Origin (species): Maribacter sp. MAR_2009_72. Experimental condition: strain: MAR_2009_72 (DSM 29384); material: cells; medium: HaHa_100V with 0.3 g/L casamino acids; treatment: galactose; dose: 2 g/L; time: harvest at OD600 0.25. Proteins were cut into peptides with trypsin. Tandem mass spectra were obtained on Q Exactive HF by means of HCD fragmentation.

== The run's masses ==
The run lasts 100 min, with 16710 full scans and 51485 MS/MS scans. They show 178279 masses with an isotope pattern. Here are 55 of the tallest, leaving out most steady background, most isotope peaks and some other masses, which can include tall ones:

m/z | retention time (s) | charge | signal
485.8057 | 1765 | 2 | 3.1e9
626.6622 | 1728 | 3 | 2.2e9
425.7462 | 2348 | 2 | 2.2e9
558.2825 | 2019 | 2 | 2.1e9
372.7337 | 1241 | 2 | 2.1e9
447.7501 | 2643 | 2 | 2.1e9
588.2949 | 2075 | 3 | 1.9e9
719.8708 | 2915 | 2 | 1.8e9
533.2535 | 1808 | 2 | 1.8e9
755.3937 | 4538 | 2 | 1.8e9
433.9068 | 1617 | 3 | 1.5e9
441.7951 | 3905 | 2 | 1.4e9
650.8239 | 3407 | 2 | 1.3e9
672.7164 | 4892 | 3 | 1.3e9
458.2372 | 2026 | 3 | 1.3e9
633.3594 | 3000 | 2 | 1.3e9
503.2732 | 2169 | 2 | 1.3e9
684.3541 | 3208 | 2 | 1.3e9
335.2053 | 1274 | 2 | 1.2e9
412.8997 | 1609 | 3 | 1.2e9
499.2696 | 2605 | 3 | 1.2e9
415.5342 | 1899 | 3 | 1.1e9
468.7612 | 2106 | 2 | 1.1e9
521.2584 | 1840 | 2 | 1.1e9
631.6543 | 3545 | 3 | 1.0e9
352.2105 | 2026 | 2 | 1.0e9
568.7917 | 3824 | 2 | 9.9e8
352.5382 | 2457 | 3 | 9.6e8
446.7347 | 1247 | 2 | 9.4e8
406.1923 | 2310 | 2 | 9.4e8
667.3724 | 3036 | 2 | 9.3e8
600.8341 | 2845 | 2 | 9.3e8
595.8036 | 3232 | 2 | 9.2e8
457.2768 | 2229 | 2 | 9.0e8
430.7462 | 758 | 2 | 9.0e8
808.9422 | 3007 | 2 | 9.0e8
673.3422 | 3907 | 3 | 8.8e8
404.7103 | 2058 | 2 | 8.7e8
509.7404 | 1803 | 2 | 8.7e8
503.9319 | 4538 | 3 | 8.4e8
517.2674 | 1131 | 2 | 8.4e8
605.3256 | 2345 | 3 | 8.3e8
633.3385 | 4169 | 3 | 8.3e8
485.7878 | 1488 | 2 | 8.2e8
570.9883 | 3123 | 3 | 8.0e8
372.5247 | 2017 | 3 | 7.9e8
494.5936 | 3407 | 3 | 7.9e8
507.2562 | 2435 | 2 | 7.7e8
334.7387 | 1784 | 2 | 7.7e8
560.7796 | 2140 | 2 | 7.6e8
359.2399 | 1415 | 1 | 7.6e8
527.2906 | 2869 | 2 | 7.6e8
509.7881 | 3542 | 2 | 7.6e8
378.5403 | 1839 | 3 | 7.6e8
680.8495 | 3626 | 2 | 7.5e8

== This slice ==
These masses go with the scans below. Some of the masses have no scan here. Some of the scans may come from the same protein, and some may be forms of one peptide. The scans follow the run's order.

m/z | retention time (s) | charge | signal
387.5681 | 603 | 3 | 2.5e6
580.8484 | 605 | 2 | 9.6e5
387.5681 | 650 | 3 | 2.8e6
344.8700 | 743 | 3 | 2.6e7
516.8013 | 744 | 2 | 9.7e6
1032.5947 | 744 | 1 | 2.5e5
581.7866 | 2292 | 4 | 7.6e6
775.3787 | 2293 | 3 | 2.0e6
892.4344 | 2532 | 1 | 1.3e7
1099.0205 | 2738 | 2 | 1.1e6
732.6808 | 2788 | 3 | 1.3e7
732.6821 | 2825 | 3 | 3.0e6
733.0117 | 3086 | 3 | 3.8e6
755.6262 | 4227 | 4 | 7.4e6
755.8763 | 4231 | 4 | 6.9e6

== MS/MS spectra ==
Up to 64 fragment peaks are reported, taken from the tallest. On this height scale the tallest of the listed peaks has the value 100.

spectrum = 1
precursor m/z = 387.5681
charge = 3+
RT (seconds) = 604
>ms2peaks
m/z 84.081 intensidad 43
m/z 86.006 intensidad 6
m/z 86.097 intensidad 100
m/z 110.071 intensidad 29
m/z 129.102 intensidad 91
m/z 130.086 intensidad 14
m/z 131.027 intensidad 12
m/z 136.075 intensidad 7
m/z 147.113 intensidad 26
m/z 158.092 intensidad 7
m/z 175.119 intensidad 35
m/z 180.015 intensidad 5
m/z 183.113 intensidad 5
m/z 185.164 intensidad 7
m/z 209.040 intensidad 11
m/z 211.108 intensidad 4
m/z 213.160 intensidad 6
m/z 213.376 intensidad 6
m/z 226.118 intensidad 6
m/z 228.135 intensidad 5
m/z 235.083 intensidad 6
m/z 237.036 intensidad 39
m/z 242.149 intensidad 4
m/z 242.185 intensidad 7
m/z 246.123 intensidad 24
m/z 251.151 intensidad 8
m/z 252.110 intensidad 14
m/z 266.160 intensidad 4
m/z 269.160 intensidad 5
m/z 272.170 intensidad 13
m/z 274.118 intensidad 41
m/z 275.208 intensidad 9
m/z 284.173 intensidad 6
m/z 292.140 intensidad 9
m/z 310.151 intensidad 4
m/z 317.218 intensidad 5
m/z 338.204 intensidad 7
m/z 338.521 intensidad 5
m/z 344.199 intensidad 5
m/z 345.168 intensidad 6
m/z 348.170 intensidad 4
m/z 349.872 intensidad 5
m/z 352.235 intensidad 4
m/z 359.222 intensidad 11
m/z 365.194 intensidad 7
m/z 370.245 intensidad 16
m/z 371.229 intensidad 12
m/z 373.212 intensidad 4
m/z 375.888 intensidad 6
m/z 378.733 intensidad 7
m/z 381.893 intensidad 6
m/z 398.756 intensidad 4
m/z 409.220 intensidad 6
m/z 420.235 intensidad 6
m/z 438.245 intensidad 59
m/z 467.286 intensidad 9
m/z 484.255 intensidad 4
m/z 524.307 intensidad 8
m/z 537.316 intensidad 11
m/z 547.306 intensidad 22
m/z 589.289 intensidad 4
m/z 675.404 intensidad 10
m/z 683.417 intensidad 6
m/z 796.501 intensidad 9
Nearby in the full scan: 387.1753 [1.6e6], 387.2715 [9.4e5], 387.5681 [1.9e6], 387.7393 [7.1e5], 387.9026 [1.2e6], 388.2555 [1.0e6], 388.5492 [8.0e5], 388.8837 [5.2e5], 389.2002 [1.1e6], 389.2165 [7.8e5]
Leading candidate: INHLTGHLKK
Confidence: firm, 99%
Could also be: none in contention
Identified fragments: Imm-K-NH3 at 84.081; Imm-L/I at 86.097; Imm-H at 110.071; y1-H2O at 129.102; y1-NH3 at 130.086; y1 at 147.113; b2-NH3 at 211.108; b2 at 228.135; y2 at 275.208; b3-NH3 at 348.170; y9 3+ at 349.872; b3 at 365.194; precursor-NH3 3+ at 381.893; y7 2+ at 398.756; internal HLTG at 409.220; y8 2+ at 467.286; y9 2+ at 524.307; y6 at 683.417; y7 at 796.501

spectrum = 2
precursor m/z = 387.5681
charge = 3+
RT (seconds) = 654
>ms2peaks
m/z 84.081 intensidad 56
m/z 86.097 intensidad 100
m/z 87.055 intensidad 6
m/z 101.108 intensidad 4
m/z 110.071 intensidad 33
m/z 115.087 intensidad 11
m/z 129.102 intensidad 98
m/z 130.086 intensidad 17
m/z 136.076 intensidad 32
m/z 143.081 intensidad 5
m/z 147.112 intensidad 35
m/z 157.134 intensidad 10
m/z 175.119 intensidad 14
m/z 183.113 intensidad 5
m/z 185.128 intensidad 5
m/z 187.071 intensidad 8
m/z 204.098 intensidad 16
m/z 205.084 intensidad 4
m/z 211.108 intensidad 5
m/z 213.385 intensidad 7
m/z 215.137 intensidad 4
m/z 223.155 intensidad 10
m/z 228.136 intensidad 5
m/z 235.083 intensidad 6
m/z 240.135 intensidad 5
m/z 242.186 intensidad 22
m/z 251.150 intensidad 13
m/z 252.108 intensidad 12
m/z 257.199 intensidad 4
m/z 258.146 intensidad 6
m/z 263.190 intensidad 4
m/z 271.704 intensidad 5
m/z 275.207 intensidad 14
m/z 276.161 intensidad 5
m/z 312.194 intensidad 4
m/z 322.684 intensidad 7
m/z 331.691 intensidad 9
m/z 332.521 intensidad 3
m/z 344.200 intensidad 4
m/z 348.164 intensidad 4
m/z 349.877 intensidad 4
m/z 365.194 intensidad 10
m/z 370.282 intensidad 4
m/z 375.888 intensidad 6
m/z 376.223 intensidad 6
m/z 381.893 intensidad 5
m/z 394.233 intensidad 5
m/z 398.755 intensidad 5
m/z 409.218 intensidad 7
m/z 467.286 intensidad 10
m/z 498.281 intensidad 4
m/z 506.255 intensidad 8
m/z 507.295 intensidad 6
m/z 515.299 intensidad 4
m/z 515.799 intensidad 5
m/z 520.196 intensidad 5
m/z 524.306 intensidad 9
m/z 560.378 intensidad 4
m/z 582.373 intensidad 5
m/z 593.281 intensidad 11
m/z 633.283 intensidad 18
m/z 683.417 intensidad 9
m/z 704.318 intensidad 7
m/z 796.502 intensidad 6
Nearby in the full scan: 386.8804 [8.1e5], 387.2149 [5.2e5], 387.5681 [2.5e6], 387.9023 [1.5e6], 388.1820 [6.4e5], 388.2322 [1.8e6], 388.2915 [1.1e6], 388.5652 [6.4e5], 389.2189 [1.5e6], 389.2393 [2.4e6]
The same precursor as scan 1. Shared peaks include that scan's b3, y1, y2, y6, y7, y7 2+, y8 2+ and y9 2+.
Leading candidate: INHLTGHLKK
Confidence: firm, 99%
Could also be: none in contention
Identified fragments: Imm-K-NH3 at 84.081; Imm-L/I at 86.097; Imm-N at 87.055; Imm-K at 101.108; Imm-H at 110.071; y1-H2O at 129.102; y1-NH3 at 130.086; y1 at 147.112; b2-NH3 at 211.108; b2 at 228.136; y2-H2O at 257.199; y2 at 275.207; b3-NH3 at 348.164; b3 at 365.194; y3-H2O at 370.282; precursor-NH3 3+ at 381.893; y7 2+ at 398.755; internal HLTG at 409.218; y8 2+ at 467.286; y9-H2O 2+ at 515.299; y9-NH3 2+ at 515.799; y9 2+ at 524.306; y5 at 582.373; y6 at 683.417; y7 at 796.502

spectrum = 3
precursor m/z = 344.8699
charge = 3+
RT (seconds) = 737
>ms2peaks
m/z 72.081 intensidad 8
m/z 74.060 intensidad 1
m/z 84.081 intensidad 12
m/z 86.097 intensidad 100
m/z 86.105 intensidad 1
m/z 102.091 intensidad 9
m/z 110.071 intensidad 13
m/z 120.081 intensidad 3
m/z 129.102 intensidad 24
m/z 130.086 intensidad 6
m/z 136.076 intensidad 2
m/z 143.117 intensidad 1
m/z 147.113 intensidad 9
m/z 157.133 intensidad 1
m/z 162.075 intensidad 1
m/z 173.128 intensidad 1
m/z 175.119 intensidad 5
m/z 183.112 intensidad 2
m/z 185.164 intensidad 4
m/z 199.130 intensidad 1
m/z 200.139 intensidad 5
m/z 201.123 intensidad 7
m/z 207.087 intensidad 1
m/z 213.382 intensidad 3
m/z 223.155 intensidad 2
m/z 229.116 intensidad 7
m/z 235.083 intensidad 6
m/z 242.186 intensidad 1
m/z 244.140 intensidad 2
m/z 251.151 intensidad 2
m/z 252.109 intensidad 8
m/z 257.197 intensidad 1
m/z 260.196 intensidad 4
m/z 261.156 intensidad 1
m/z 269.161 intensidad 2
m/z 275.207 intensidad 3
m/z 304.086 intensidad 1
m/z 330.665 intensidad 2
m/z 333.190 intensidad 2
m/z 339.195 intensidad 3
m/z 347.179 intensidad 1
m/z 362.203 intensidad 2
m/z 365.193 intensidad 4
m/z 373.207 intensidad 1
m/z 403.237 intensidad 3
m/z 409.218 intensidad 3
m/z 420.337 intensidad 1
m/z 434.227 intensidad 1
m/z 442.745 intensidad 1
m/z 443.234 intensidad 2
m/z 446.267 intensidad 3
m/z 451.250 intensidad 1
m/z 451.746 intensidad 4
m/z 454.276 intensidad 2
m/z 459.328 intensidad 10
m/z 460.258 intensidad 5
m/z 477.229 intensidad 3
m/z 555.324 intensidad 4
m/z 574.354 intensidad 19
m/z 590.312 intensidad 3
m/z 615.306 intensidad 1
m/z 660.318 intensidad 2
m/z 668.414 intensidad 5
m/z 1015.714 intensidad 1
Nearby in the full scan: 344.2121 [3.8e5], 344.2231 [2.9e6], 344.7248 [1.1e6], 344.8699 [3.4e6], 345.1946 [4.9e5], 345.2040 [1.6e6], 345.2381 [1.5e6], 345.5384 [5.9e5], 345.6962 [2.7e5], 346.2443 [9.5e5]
Relative to scan 1, this peptide measures about 128.09 Da lighter. Shared peaks include scan 1's b3 and y1. Moved by the same mass, divided by the ion's charge: scan 1's y6 to 555.324 (y5 here), y7 to 668.414 (y6 here), y8 2+ to 403.237 (y7 2+ here), y9 2+ to 460.258 (y8 2+ here).
Leading candidate: INHLTGHLK
Confidence: firm, 99%
Could also be: none in contention
Identified fragments: y1 2+ at 74.060; Imm-K-NH3 at 84.081; Imm-L/I at 86.097; Imm-H at 110.071; y1-H2O at 129.102; y1-NH3 at 130.086; y1 at 147.113; y3 2+ at 199.130; a2 at 200.139; internal HL-CO at 223.155; y2-H2O at 242.186; internal HL at 251.151; internal NH at 252.109; y2 at 260.196; y5-H2O 2+ at 269.161; precursor-NH3 3+ at 339.195; b3-H2O at 347.179; b3 at 365.193; y7 2+ at 403.237; internal HLTG at 409.218; y8-H2O 2+ at 451.250; y8-NH3 2+ at 451.746; y4 at 454.276; y8 2+ at 460.258; y5 at 555.324; y6 at 668.414

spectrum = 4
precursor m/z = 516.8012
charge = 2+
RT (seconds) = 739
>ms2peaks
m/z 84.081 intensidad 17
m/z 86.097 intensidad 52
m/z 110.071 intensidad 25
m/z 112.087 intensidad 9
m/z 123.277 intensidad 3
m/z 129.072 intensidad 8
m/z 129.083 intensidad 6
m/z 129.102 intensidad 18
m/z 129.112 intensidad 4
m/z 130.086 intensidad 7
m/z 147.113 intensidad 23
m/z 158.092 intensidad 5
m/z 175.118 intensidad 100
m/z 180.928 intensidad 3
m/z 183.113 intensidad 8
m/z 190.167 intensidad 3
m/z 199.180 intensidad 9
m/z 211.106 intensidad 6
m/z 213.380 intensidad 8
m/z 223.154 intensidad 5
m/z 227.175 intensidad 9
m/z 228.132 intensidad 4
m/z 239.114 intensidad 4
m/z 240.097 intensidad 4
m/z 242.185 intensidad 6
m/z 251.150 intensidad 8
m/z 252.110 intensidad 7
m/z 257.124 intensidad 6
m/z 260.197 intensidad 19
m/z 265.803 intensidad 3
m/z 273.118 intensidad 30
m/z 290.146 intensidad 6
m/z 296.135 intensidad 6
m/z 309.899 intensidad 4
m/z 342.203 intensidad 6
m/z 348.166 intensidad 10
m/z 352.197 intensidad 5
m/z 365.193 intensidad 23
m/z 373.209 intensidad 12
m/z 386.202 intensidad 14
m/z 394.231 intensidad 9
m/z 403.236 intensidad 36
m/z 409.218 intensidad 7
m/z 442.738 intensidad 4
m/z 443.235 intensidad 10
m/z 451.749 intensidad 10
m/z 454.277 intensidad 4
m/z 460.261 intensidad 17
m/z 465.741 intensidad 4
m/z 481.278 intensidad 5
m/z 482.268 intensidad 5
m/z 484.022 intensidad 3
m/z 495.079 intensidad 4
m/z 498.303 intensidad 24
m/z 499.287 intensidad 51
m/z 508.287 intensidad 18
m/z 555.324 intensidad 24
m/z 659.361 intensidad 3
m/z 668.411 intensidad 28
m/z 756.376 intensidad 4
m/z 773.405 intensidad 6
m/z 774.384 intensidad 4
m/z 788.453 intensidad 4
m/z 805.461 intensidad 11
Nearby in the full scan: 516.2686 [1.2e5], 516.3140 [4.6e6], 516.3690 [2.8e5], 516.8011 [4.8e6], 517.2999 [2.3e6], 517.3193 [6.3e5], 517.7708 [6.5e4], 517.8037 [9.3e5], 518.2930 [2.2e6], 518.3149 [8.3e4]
The same neutral mass as scan 3, in a different charge state and at about the same time. The peaks in common include that scan's b3, y1, y2, y4, y5, y6, y7 2+ and y8 2+.
Leading candidate: INHLTGHLK
Confidence: firm, 99%
Could also be: none in contention
Identified fragments: Imm-K-NH3 at 84.081; Imm-L/I at 86.097; Imm-H at 110.071; y1-H2O at 129.102; y1-NH3 at 130.086; y1 at 147.113; b2-NH3 at 211.106; internal HL-CO at 223.154; b2 at 228.132; y2-H2O at 242.185; internal HL at 251.150; internal NH at 252.110; y2 at 260.197; internal TGH at 296.135; b3-NH3 at 348.166; internal HLT at 352.197; b3 at 365.193; y7-H2O 2+ at 394.231; y7 2+ at 403.236; internal HLTG at 409.218; y8-NH3 2+ at 451.749; y4 at 454.277; y8 2+ at 460.261; precursor-NH3 2+ at 508.287; y5 at 555.324; y6 at 668.411; b7-NH3 at 756.376; b7 at 773.405; y7 at 805.461

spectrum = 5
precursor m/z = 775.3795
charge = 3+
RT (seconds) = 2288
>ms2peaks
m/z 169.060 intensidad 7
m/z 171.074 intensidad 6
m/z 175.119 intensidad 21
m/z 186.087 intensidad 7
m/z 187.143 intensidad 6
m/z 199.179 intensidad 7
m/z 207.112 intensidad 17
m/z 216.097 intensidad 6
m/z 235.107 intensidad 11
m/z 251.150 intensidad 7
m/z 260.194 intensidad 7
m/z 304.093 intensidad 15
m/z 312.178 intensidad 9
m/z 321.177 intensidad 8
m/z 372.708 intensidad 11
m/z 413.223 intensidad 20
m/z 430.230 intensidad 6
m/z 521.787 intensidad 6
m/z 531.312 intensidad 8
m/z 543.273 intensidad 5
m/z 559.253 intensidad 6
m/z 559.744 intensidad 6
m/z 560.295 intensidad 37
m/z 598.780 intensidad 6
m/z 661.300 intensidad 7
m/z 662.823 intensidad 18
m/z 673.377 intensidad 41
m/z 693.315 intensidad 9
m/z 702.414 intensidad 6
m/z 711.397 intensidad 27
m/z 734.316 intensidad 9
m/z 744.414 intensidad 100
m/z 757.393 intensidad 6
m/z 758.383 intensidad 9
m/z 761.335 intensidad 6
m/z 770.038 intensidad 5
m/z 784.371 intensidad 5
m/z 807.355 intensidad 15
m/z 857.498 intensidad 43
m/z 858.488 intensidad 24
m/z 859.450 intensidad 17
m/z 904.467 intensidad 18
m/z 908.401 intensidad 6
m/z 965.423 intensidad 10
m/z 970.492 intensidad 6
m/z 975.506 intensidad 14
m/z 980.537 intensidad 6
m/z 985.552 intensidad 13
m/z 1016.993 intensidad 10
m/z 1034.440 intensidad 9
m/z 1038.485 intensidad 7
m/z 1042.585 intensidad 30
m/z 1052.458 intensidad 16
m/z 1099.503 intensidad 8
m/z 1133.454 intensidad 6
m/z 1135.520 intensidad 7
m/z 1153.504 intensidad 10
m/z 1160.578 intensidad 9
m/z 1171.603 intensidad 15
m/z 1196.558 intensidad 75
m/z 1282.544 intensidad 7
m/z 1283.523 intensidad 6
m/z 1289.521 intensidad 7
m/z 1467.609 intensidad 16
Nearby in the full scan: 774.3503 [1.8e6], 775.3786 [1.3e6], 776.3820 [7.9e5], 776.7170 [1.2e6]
Leading candidate: KYGGSAENTGSTEGQIALFTHR
Confidence: firm, 99%
Could also be: none in contention
Identified fragments: y1 at 175.119; internal GQ at 186.087; y3 2+ at 207.112; internal NT at 216.097; y2 at 312.178; y6 2+ at 372.708; y3 at 413.223; y9 2+ at 521.787; y4-NH3 at 543.273; y4 at 560.295; y5 at 673.377; b7 at 693.315; b15 2+ at 734.316; y6 at 744.414; b8 at 807.355; y7 at 857.498; b9 at 908.401; b10 at 965.423; y8 at 985.552; y20 2+ at 1016.993; b11-H2O at 1034.440; y9 at 1042.585; b11 at 1052.458; b12-H2O at 1135.520; b12 at 1153.504; y10 at 1171.603; b13 at 1282.544; b15 at 1467.609
Another precursor seems to contribute: VMIHQPM(+15.99)GGAQGQASDIEITAR [z=3] - y6 at 702.414; y8 at 904.467; y9 at 975.506; b10 at 1038.485; y11 at 1160.578

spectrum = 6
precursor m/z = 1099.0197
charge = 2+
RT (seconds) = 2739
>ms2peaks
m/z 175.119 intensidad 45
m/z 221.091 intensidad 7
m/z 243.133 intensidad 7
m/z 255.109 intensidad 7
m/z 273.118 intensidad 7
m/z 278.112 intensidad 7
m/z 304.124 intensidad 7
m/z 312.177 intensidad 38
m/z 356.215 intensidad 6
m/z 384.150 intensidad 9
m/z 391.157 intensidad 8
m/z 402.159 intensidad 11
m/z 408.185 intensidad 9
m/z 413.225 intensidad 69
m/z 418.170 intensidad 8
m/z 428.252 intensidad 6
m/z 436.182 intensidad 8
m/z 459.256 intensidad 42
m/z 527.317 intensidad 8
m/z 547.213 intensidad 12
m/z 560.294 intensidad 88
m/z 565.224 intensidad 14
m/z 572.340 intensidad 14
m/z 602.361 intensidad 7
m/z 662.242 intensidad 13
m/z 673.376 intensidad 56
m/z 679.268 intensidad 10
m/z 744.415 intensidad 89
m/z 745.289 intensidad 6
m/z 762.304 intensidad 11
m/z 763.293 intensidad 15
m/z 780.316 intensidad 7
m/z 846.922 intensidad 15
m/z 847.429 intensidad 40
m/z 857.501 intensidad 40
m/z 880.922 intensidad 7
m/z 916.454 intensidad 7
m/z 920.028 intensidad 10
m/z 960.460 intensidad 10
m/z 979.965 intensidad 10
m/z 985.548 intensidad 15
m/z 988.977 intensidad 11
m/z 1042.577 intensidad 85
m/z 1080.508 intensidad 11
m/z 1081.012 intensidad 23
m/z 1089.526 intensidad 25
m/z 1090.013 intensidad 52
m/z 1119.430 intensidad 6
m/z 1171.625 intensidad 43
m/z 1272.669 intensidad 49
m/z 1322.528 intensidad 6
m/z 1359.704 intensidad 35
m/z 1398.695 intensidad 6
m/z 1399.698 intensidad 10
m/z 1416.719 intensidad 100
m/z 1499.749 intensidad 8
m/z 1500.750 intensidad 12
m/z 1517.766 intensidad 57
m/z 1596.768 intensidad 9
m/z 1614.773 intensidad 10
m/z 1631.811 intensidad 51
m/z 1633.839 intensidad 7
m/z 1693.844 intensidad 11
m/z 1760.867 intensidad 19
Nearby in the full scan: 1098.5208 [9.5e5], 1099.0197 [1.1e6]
Leading candidate: YGGSAENTGSTEGQIALFTHR picked at isotope +1
Confidence: firm, 99%
Could also be: none in contention
Identified fragments: y1 at 175.119; b2 at 221.091; internal NTG-H2O at 255.109; internal NTG at 273.118; b3 at 278.112; y2 at 312.177; internal SAEN at 402.159; a5 at 408.185; y3 at 413.225; b5-H2O at 418.170; b5 at 436.182; b6-H2O at 547.213; y4 at 560.294; b6 at 565.224; b7-NH3 at 662.242; y5 at 673.376; b7 at 679.268; y6 at 744.415; b8-H2O at 762.304; b8-NH3 at 763.293; b8 at 780.316; y7 at 857.501; y16 2+ at 880.922; y17 2+ at 916.454; y19-NH3 2+ at 979.965; y8 at 985.548; y9 at 1042.577; precursor-NH3 2+ at 1090.013; y10 at 1171.625; y11 at 1272.669; y12 at 1359.704; y13-NH3 at 1399.698; y13 at 1416.719; y14-H2O at 1499.749; y14-NH3 at 1500.750; y14 at 1517.766; y15-NH3 at 1614.773; y15 at 1631.811; y16 at 1760.867

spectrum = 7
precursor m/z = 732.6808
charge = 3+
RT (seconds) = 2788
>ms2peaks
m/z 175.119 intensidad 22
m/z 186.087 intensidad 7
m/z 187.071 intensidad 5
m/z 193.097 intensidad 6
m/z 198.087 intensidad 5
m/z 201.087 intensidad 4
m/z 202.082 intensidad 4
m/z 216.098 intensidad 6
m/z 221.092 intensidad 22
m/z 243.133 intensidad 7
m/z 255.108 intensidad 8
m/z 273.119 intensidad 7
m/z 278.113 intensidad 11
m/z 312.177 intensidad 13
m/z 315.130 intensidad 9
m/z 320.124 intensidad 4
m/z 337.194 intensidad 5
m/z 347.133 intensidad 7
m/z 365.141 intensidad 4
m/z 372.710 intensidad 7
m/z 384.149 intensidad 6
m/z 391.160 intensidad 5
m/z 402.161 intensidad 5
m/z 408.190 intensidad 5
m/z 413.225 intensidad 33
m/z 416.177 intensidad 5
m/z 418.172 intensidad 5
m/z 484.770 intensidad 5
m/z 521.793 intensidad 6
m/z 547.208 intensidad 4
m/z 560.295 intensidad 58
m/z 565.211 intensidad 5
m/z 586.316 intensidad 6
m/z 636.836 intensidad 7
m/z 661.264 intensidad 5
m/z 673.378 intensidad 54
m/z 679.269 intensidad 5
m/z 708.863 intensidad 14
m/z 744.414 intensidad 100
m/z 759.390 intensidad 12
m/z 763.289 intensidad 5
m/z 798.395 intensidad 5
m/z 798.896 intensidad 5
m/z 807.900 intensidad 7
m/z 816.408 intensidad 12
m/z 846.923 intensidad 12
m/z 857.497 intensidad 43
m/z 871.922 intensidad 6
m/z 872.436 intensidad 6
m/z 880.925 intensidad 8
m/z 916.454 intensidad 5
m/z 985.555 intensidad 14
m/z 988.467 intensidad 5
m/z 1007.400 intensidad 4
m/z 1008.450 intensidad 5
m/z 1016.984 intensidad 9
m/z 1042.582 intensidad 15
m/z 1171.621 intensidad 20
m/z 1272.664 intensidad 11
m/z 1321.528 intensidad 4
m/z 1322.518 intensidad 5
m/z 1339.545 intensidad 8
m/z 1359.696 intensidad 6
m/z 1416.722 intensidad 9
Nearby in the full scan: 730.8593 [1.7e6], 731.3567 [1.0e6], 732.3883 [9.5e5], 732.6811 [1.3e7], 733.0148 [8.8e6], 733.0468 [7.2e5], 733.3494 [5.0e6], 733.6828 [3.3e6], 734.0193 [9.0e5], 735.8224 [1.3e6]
Against scan 5, the neutral mass is about 128.10 Da lighter. Recurring here: scan 5's y6, y6 2+, y7, y8, y9, y9 2+, y10 and y20 2+. Shifted by that mass: scan 5's b8 to 679.269 (b7 here).
Leading candidate: YGGSAENTGSTEGQIALFTHR
Confidence: firm, 99%
Could also be: none in contention
Identified fragments: y1 at 175.119; internal GQ at 186.087; internal EG at 187.071; a2 at 193.097; internal NT-H2O at 198.087; internal AE at 201.087; internal GGS at 202.082; internal NT at 216.098; b2 at 221.092; internal NTG-H2O at 255.108; internal NTG at 273.119; b3 at 278.113; y2 at 312.177; internal AEN at 315.130; y5 2+ at 337.194; b4-H2O at 347.133; b4 at 365.141; y6 2+ at 372.710; internal SAEN at 402.161; y3 at 413.225; internal AENT at 416.177; b5-H2O at 418.172; y8-NH3 2+ at 484.770; y9 2+ at 521.793; b6-H2O at 547.208; y4 at 560.295; y10 2+ at 586.316; y11 2+ at 636.836; b7-H2O at 661.264; y5 at 673.378; b7 at 679.269; y13 2+ at 708.863; y6 at 744.414; y14 2+ at 759.390; b8-NH3 at 763.289; y15-NH3 2+ at 807.900; y15 2+ at 816.408; y7 at 857.497; y16-H2O 2+ at 871.922; y16 2+ at 880.925; y17 2+ at 916.454; y8 at 985.555; y19 2+ at 988.467; b11-H2O at 1007.400; y20 2+ at 1016.984; y9 at 1042.582; y10 at 1171.621; y11 at 1272.664; b14-H2O at 1321.528; b14-NH3 at 1322.518; b14 at 1339.545; y12 at 1359.696; y13 at 1416.722

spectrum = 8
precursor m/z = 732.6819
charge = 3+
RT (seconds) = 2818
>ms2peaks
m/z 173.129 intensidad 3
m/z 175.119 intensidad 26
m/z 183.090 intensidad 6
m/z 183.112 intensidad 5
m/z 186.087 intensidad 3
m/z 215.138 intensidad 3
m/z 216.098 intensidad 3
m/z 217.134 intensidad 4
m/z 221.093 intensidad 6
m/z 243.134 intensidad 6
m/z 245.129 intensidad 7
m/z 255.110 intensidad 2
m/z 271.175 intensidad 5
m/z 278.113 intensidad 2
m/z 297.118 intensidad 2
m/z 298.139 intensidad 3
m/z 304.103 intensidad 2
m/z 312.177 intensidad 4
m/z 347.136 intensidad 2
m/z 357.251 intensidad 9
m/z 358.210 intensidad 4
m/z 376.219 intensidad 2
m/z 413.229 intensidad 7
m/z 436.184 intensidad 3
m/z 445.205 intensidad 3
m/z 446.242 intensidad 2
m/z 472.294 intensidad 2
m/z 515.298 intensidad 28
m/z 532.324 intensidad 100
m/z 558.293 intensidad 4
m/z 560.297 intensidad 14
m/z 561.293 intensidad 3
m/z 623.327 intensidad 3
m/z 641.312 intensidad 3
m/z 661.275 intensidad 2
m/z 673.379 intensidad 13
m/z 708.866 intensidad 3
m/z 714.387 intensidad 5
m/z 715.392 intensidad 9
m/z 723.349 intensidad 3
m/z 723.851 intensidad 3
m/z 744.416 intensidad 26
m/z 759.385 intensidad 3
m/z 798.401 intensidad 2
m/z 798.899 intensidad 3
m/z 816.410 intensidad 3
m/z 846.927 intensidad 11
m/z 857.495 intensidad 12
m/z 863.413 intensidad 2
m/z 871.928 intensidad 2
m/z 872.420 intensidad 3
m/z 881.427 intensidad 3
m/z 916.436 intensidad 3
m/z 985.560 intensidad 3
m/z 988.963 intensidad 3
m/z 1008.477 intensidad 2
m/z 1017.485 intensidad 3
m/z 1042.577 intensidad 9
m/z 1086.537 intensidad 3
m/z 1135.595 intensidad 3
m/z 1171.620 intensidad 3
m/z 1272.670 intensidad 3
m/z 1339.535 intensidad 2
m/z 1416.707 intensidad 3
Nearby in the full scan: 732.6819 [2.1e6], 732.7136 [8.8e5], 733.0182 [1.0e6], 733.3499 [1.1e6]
The same precursor as scan 7. The peaks in common include scan 7's y9, y10, y11, y13, y13 2+, y14 2+, y15 2+ and y17 2+.
Leading candidate: YGGSAENTGSTEGQIALFTHR
Confidence: firm, 99%
Could also be: none in contention
Identified fragments: y1 at 175.119; internal GSA at 216.098; b2 at 221.093; b3 at 278.113; y2 at 312.177; b4-H2O at 347.136; y3 at 413.229; b5 at 436.184; y4 at 560.297; y5 at 673.379; y13 2+ at 708.866; y6 at 744.416; y14 2+ at 759.385; y15 2+ at 816.410; y7 at 857.495; y16-H2O 2+ at 871.928; y16-NH3 2+ at 872.420; y17 2+ at 916.436; y8 at 985.560; y20-NH3 2+ at 1008.477; y9 at 1042.577; y10 at 1171.620; y11 at 1272.670; b14 at 1339.535; y13 at 1416.707

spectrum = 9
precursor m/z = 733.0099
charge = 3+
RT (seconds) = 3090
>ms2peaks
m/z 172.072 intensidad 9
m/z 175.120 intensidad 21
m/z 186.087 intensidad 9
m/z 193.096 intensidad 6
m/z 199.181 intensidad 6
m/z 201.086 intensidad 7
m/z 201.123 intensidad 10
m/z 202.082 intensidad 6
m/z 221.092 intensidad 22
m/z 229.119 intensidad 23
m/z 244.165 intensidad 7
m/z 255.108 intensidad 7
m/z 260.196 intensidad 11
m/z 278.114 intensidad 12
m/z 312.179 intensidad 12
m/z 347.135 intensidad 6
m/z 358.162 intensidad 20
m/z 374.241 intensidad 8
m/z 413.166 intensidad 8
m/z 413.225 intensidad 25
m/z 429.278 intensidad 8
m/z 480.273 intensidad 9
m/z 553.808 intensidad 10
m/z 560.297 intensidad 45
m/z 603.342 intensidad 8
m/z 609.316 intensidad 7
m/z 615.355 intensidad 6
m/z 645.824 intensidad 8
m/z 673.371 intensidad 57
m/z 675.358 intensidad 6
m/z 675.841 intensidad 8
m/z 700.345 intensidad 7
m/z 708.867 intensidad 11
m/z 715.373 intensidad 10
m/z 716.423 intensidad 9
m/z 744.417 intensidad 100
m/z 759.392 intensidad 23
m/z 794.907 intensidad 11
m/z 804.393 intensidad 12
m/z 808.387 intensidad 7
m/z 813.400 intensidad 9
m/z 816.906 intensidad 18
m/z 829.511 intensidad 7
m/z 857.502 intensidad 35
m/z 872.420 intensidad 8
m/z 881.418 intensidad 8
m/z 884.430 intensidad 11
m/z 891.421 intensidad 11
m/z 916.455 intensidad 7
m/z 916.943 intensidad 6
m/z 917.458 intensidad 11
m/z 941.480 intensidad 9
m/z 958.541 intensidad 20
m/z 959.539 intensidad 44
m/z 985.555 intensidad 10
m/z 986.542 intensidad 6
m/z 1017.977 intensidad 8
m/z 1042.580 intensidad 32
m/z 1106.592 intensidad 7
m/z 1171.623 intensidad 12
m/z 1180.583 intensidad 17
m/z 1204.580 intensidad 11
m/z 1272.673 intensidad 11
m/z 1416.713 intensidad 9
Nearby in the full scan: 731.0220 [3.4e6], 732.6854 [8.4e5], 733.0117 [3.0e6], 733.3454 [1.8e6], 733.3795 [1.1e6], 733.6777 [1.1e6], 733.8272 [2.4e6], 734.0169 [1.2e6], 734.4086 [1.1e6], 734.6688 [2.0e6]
Against scan 8, this peptide measures about 0.98 Da heavier. Recurring here: scan 8's y7, y8, y9, y10, y11, y13, y13 2+ and y14 2+. Shifted by that mass, divided by the ion's charge: scan 8's y15 2+ to 816.906, y17 2+ to 916.943.
Leading candidate: YGGSAEN(+0.98)TGSTEGQIALFTHR
Confidence: firm, 99%
Could also be: none in contention
Identified fragments: y1 at 175.120; internal GQ at 186.087; a2 at 193.096; internal AE at 201.086; internal GGS at 202.082; b2 at 221.092; b3 at 278.114; y2 at 312.179; b4-H2O at 347.135; y3 at 413.225; y4 at 560.297; y5 at 673.371; y13-NH3 2+ at 700.345; y13 2+ at 708.867; y6 at 744.417; y14 2+ at 759.392; y15-NH3 2+ at 808.387; y15 2+ at 816.906; y7 at 857.502; y16-H2O 2+ at 872.420; y16 2+ at 881.418; y17 2+ at 916.943; y8 at 985.555; y9 at 1042.580; y10 at 1171.623; y11 at 1272.673; y13 at 1416.713

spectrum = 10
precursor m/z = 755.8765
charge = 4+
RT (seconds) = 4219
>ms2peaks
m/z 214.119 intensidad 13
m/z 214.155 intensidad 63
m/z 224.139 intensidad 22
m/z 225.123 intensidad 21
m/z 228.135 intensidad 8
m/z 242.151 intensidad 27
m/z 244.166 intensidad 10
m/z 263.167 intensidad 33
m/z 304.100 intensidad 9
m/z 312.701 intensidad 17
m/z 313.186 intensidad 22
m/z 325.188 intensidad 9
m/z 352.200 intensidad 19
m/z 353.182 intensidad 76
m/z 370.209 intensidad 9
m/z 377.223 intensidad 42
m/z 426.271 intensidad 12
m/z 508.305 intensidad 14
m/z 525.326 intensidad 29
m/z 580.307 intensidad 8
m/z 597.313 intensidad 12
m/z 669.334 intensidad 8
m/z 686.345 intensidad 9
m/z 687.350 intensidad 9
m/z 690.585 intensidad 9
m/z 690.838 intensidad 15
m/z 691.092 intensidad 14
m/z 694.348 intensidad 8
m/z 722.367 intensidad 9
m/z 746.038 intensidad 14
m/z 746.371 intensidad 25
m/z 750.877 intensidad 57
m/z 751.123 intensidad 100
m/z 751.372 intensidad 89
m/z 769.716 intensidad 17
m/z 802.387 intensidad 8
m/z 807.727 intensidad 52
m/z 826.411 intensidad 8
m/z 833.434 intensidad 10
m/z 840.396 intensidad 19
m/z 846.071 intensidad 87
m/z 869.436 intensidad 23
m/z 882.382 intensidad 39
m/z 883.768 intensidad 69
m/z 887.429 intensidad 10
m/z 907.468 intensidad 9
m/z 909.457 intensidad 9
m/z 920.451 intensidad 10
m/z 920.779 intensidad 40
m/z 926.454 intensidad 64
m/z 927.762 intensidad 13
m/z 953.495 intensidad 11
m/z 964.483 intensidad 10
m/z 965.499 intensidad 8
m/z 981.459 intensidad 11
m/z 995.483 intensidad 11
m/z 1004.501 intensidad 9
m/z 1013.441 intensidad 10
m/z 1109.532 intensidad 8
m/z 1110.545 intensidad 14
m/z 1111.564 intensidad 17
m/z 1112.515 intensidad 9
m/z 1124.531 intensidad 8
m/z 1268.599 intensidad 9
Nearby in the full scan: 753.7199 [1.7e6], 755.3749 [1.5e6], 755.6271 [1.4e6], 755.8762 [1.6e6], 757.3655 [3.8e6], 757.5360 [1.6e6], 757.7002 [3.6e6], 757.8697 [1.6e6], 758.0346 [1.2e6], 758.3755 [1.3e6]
Leading candidate: QIQIDNATETDRVFSMLMGDEVPPRR picked at isotope +2
Confidence: good, 90%
Could also be: none in contention
Identified fragments: a2 at 214.155; b2-H2O at 224.139; b2-NH3 at 225.123; b2 at 242.151; y4 2+ at 263.167; internal MGD at 304.100; y5 2+ at 312.701; b3-H2O at 352.200; b3-NH3 at 353.182; b3 at 370.209; y6 2+ at 377.223; y4-NH3 at 508.305; y4 at 525.326; b5-H2O at 580.307; y15 3+ at 597.313; y17 3+ at 669.334; y12 2+ at 694.348; y19 3+ at 746.038; y19 3+ isotope at 746.371; precursor-H2O 4+ at 750.877; precursor-NH3 4+ at 751.123; precursor-NH3 4+ isotope at 751.372; y20 3+ at 769.716; y21 3+ at 807.727; y22 3+ at 846.071; y23 3+ at 883.768; y8-H2O at 907.468; y24 3+ at 926.454; b9-H2O at 995.483; y19-H2O 2+ at 1109.532; b20-H2O 2+ at 1124.531; y22 2+ at 1268.599

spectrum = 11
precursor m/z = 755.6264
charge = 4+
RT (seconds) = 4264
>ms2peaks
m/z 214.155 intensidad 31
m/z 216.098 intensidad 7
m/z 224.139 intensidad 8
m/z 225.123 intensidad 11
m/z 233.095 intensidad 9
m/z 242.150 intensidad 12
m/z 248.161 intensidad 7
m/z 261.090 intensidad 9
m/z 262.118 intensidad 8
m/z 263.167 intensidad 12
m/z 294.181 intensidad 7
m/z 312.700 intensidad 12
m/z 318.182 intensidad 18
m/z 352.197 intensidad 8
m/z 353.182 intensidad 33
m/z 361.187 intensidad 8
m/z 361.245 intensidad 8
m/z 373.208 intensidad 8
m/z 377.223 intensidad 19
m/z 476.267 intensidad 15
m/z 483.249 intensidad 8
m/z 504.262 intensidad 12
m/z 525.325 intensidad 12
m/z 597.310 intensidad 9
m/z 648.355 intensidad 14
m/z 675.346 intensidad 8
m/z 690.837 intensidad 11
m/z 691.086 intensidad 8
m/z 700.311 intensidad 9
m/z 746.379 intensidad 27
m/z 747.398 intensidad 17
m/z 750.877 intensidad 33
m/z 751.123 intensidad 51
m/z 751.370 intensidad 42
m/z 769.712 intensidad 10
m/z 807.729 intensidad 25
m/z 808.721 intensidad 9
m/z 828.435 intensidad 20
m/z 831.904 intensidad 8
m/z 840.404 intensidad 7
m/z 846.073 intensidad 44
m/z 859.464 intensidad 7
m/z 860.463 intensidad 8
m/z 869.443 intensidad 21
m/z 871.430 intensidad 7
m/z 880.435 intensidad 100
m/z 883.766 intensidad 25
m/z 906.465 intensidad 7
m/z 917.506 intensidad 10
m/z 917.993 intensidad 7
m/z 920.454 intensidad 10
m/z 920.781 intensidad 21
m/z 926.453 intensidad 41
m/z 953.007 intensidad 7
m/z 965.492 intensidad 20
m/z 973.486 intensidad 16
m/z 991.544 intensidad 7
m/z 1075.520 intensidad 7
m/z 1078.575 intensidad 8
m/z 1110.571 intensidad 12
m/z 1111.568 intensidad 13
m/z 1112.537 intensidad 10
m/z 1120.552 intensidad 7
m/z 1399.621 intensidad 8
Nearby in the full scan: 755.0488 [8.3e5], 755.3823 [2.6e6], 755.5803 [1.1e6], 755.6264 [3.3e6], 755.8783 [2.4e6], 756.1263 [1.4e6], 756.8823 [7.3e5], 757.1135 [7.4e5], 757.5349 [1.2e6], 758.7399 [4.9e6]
Leading candidate: QIQIDNATETDRVFSMLMGDEVPPRR picked at isotope +1
Confidence: good, 85%
Could also be: another sequence or form [speculative, 15%]
Identified fragments: a2 at 214.155; b2-H2O at 224.139; b2-NH3 at 225.123; b2 at 242.150; y4 2+ at 263.167; internal VPP at 294.181; y5 2+ at 312.700; b3-H2O at 352.197; b3-NH3 at 353.182; y6 2+ at 377.223; y4 at 525.325; y15 3+ at 597.310; precursor-H2O 4+ at 750.877; precursor-NH3 4+ at 751.123; precursor-NH3 4+ isotope at 751.370; y20 3+ at 769.712; y21 3+ at 807.729; y22 3+ at 846.073; y23 3+ at 883.766; y24 3+ at 926.453

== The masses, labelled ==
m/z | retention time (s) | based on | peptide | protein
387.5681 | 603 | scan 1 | INHLTGHLKK | rpsO
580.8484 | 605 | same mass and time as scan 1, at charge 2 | INHLTGHLKK | rpsO
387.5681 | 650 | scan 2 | INHLTGHLKK | rpsO
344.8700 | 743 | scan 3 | INHLTGHLK | rpsO
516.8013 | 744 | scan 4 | INHLTGHLK | rpsO
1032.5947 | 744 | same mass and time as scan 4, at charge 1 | INHLTGHLK | rpsO
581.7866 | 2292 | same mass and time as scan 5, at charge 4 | KYGGSAENTGSTEGQIALFTHR | rpsO
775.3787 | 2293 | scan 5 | KYGGSAENTGSTEGQIALFTHR | rpsO
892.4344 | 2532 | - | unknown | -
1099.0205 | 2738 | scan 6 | YGGSAENTGSTEGQIALFTHR picked at isotope +1 | rpsO
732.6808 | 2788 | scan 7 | YGGSAENTGSTEGQIALFTHR | rpsO
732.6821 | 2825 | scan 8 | YGGSAENTGSTEGQIALFTHR | rpsO
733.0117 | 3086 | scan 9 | YGGSAEN(+0.98)TGSTEGQIALFTHR | rpsO
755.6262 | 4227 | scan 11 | QIQIDNATETDRVFSMLMGDEVPPRR picked at isotope +1 | -
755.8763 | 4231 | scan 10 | QIQIDNATETDRVFSMLMGDEVPPRR picked at isotope +2 | -

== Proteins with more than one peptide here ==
- Scans 1, 2, 3, 4, 5, 6, 7, 8 and 9: 4 peptides of Small ribosomal subunit protein uS15 (rpsO, A0A1H4JEU9, Maribacter dokdonensis). These scans cover residues 14-45 of its 89 residues.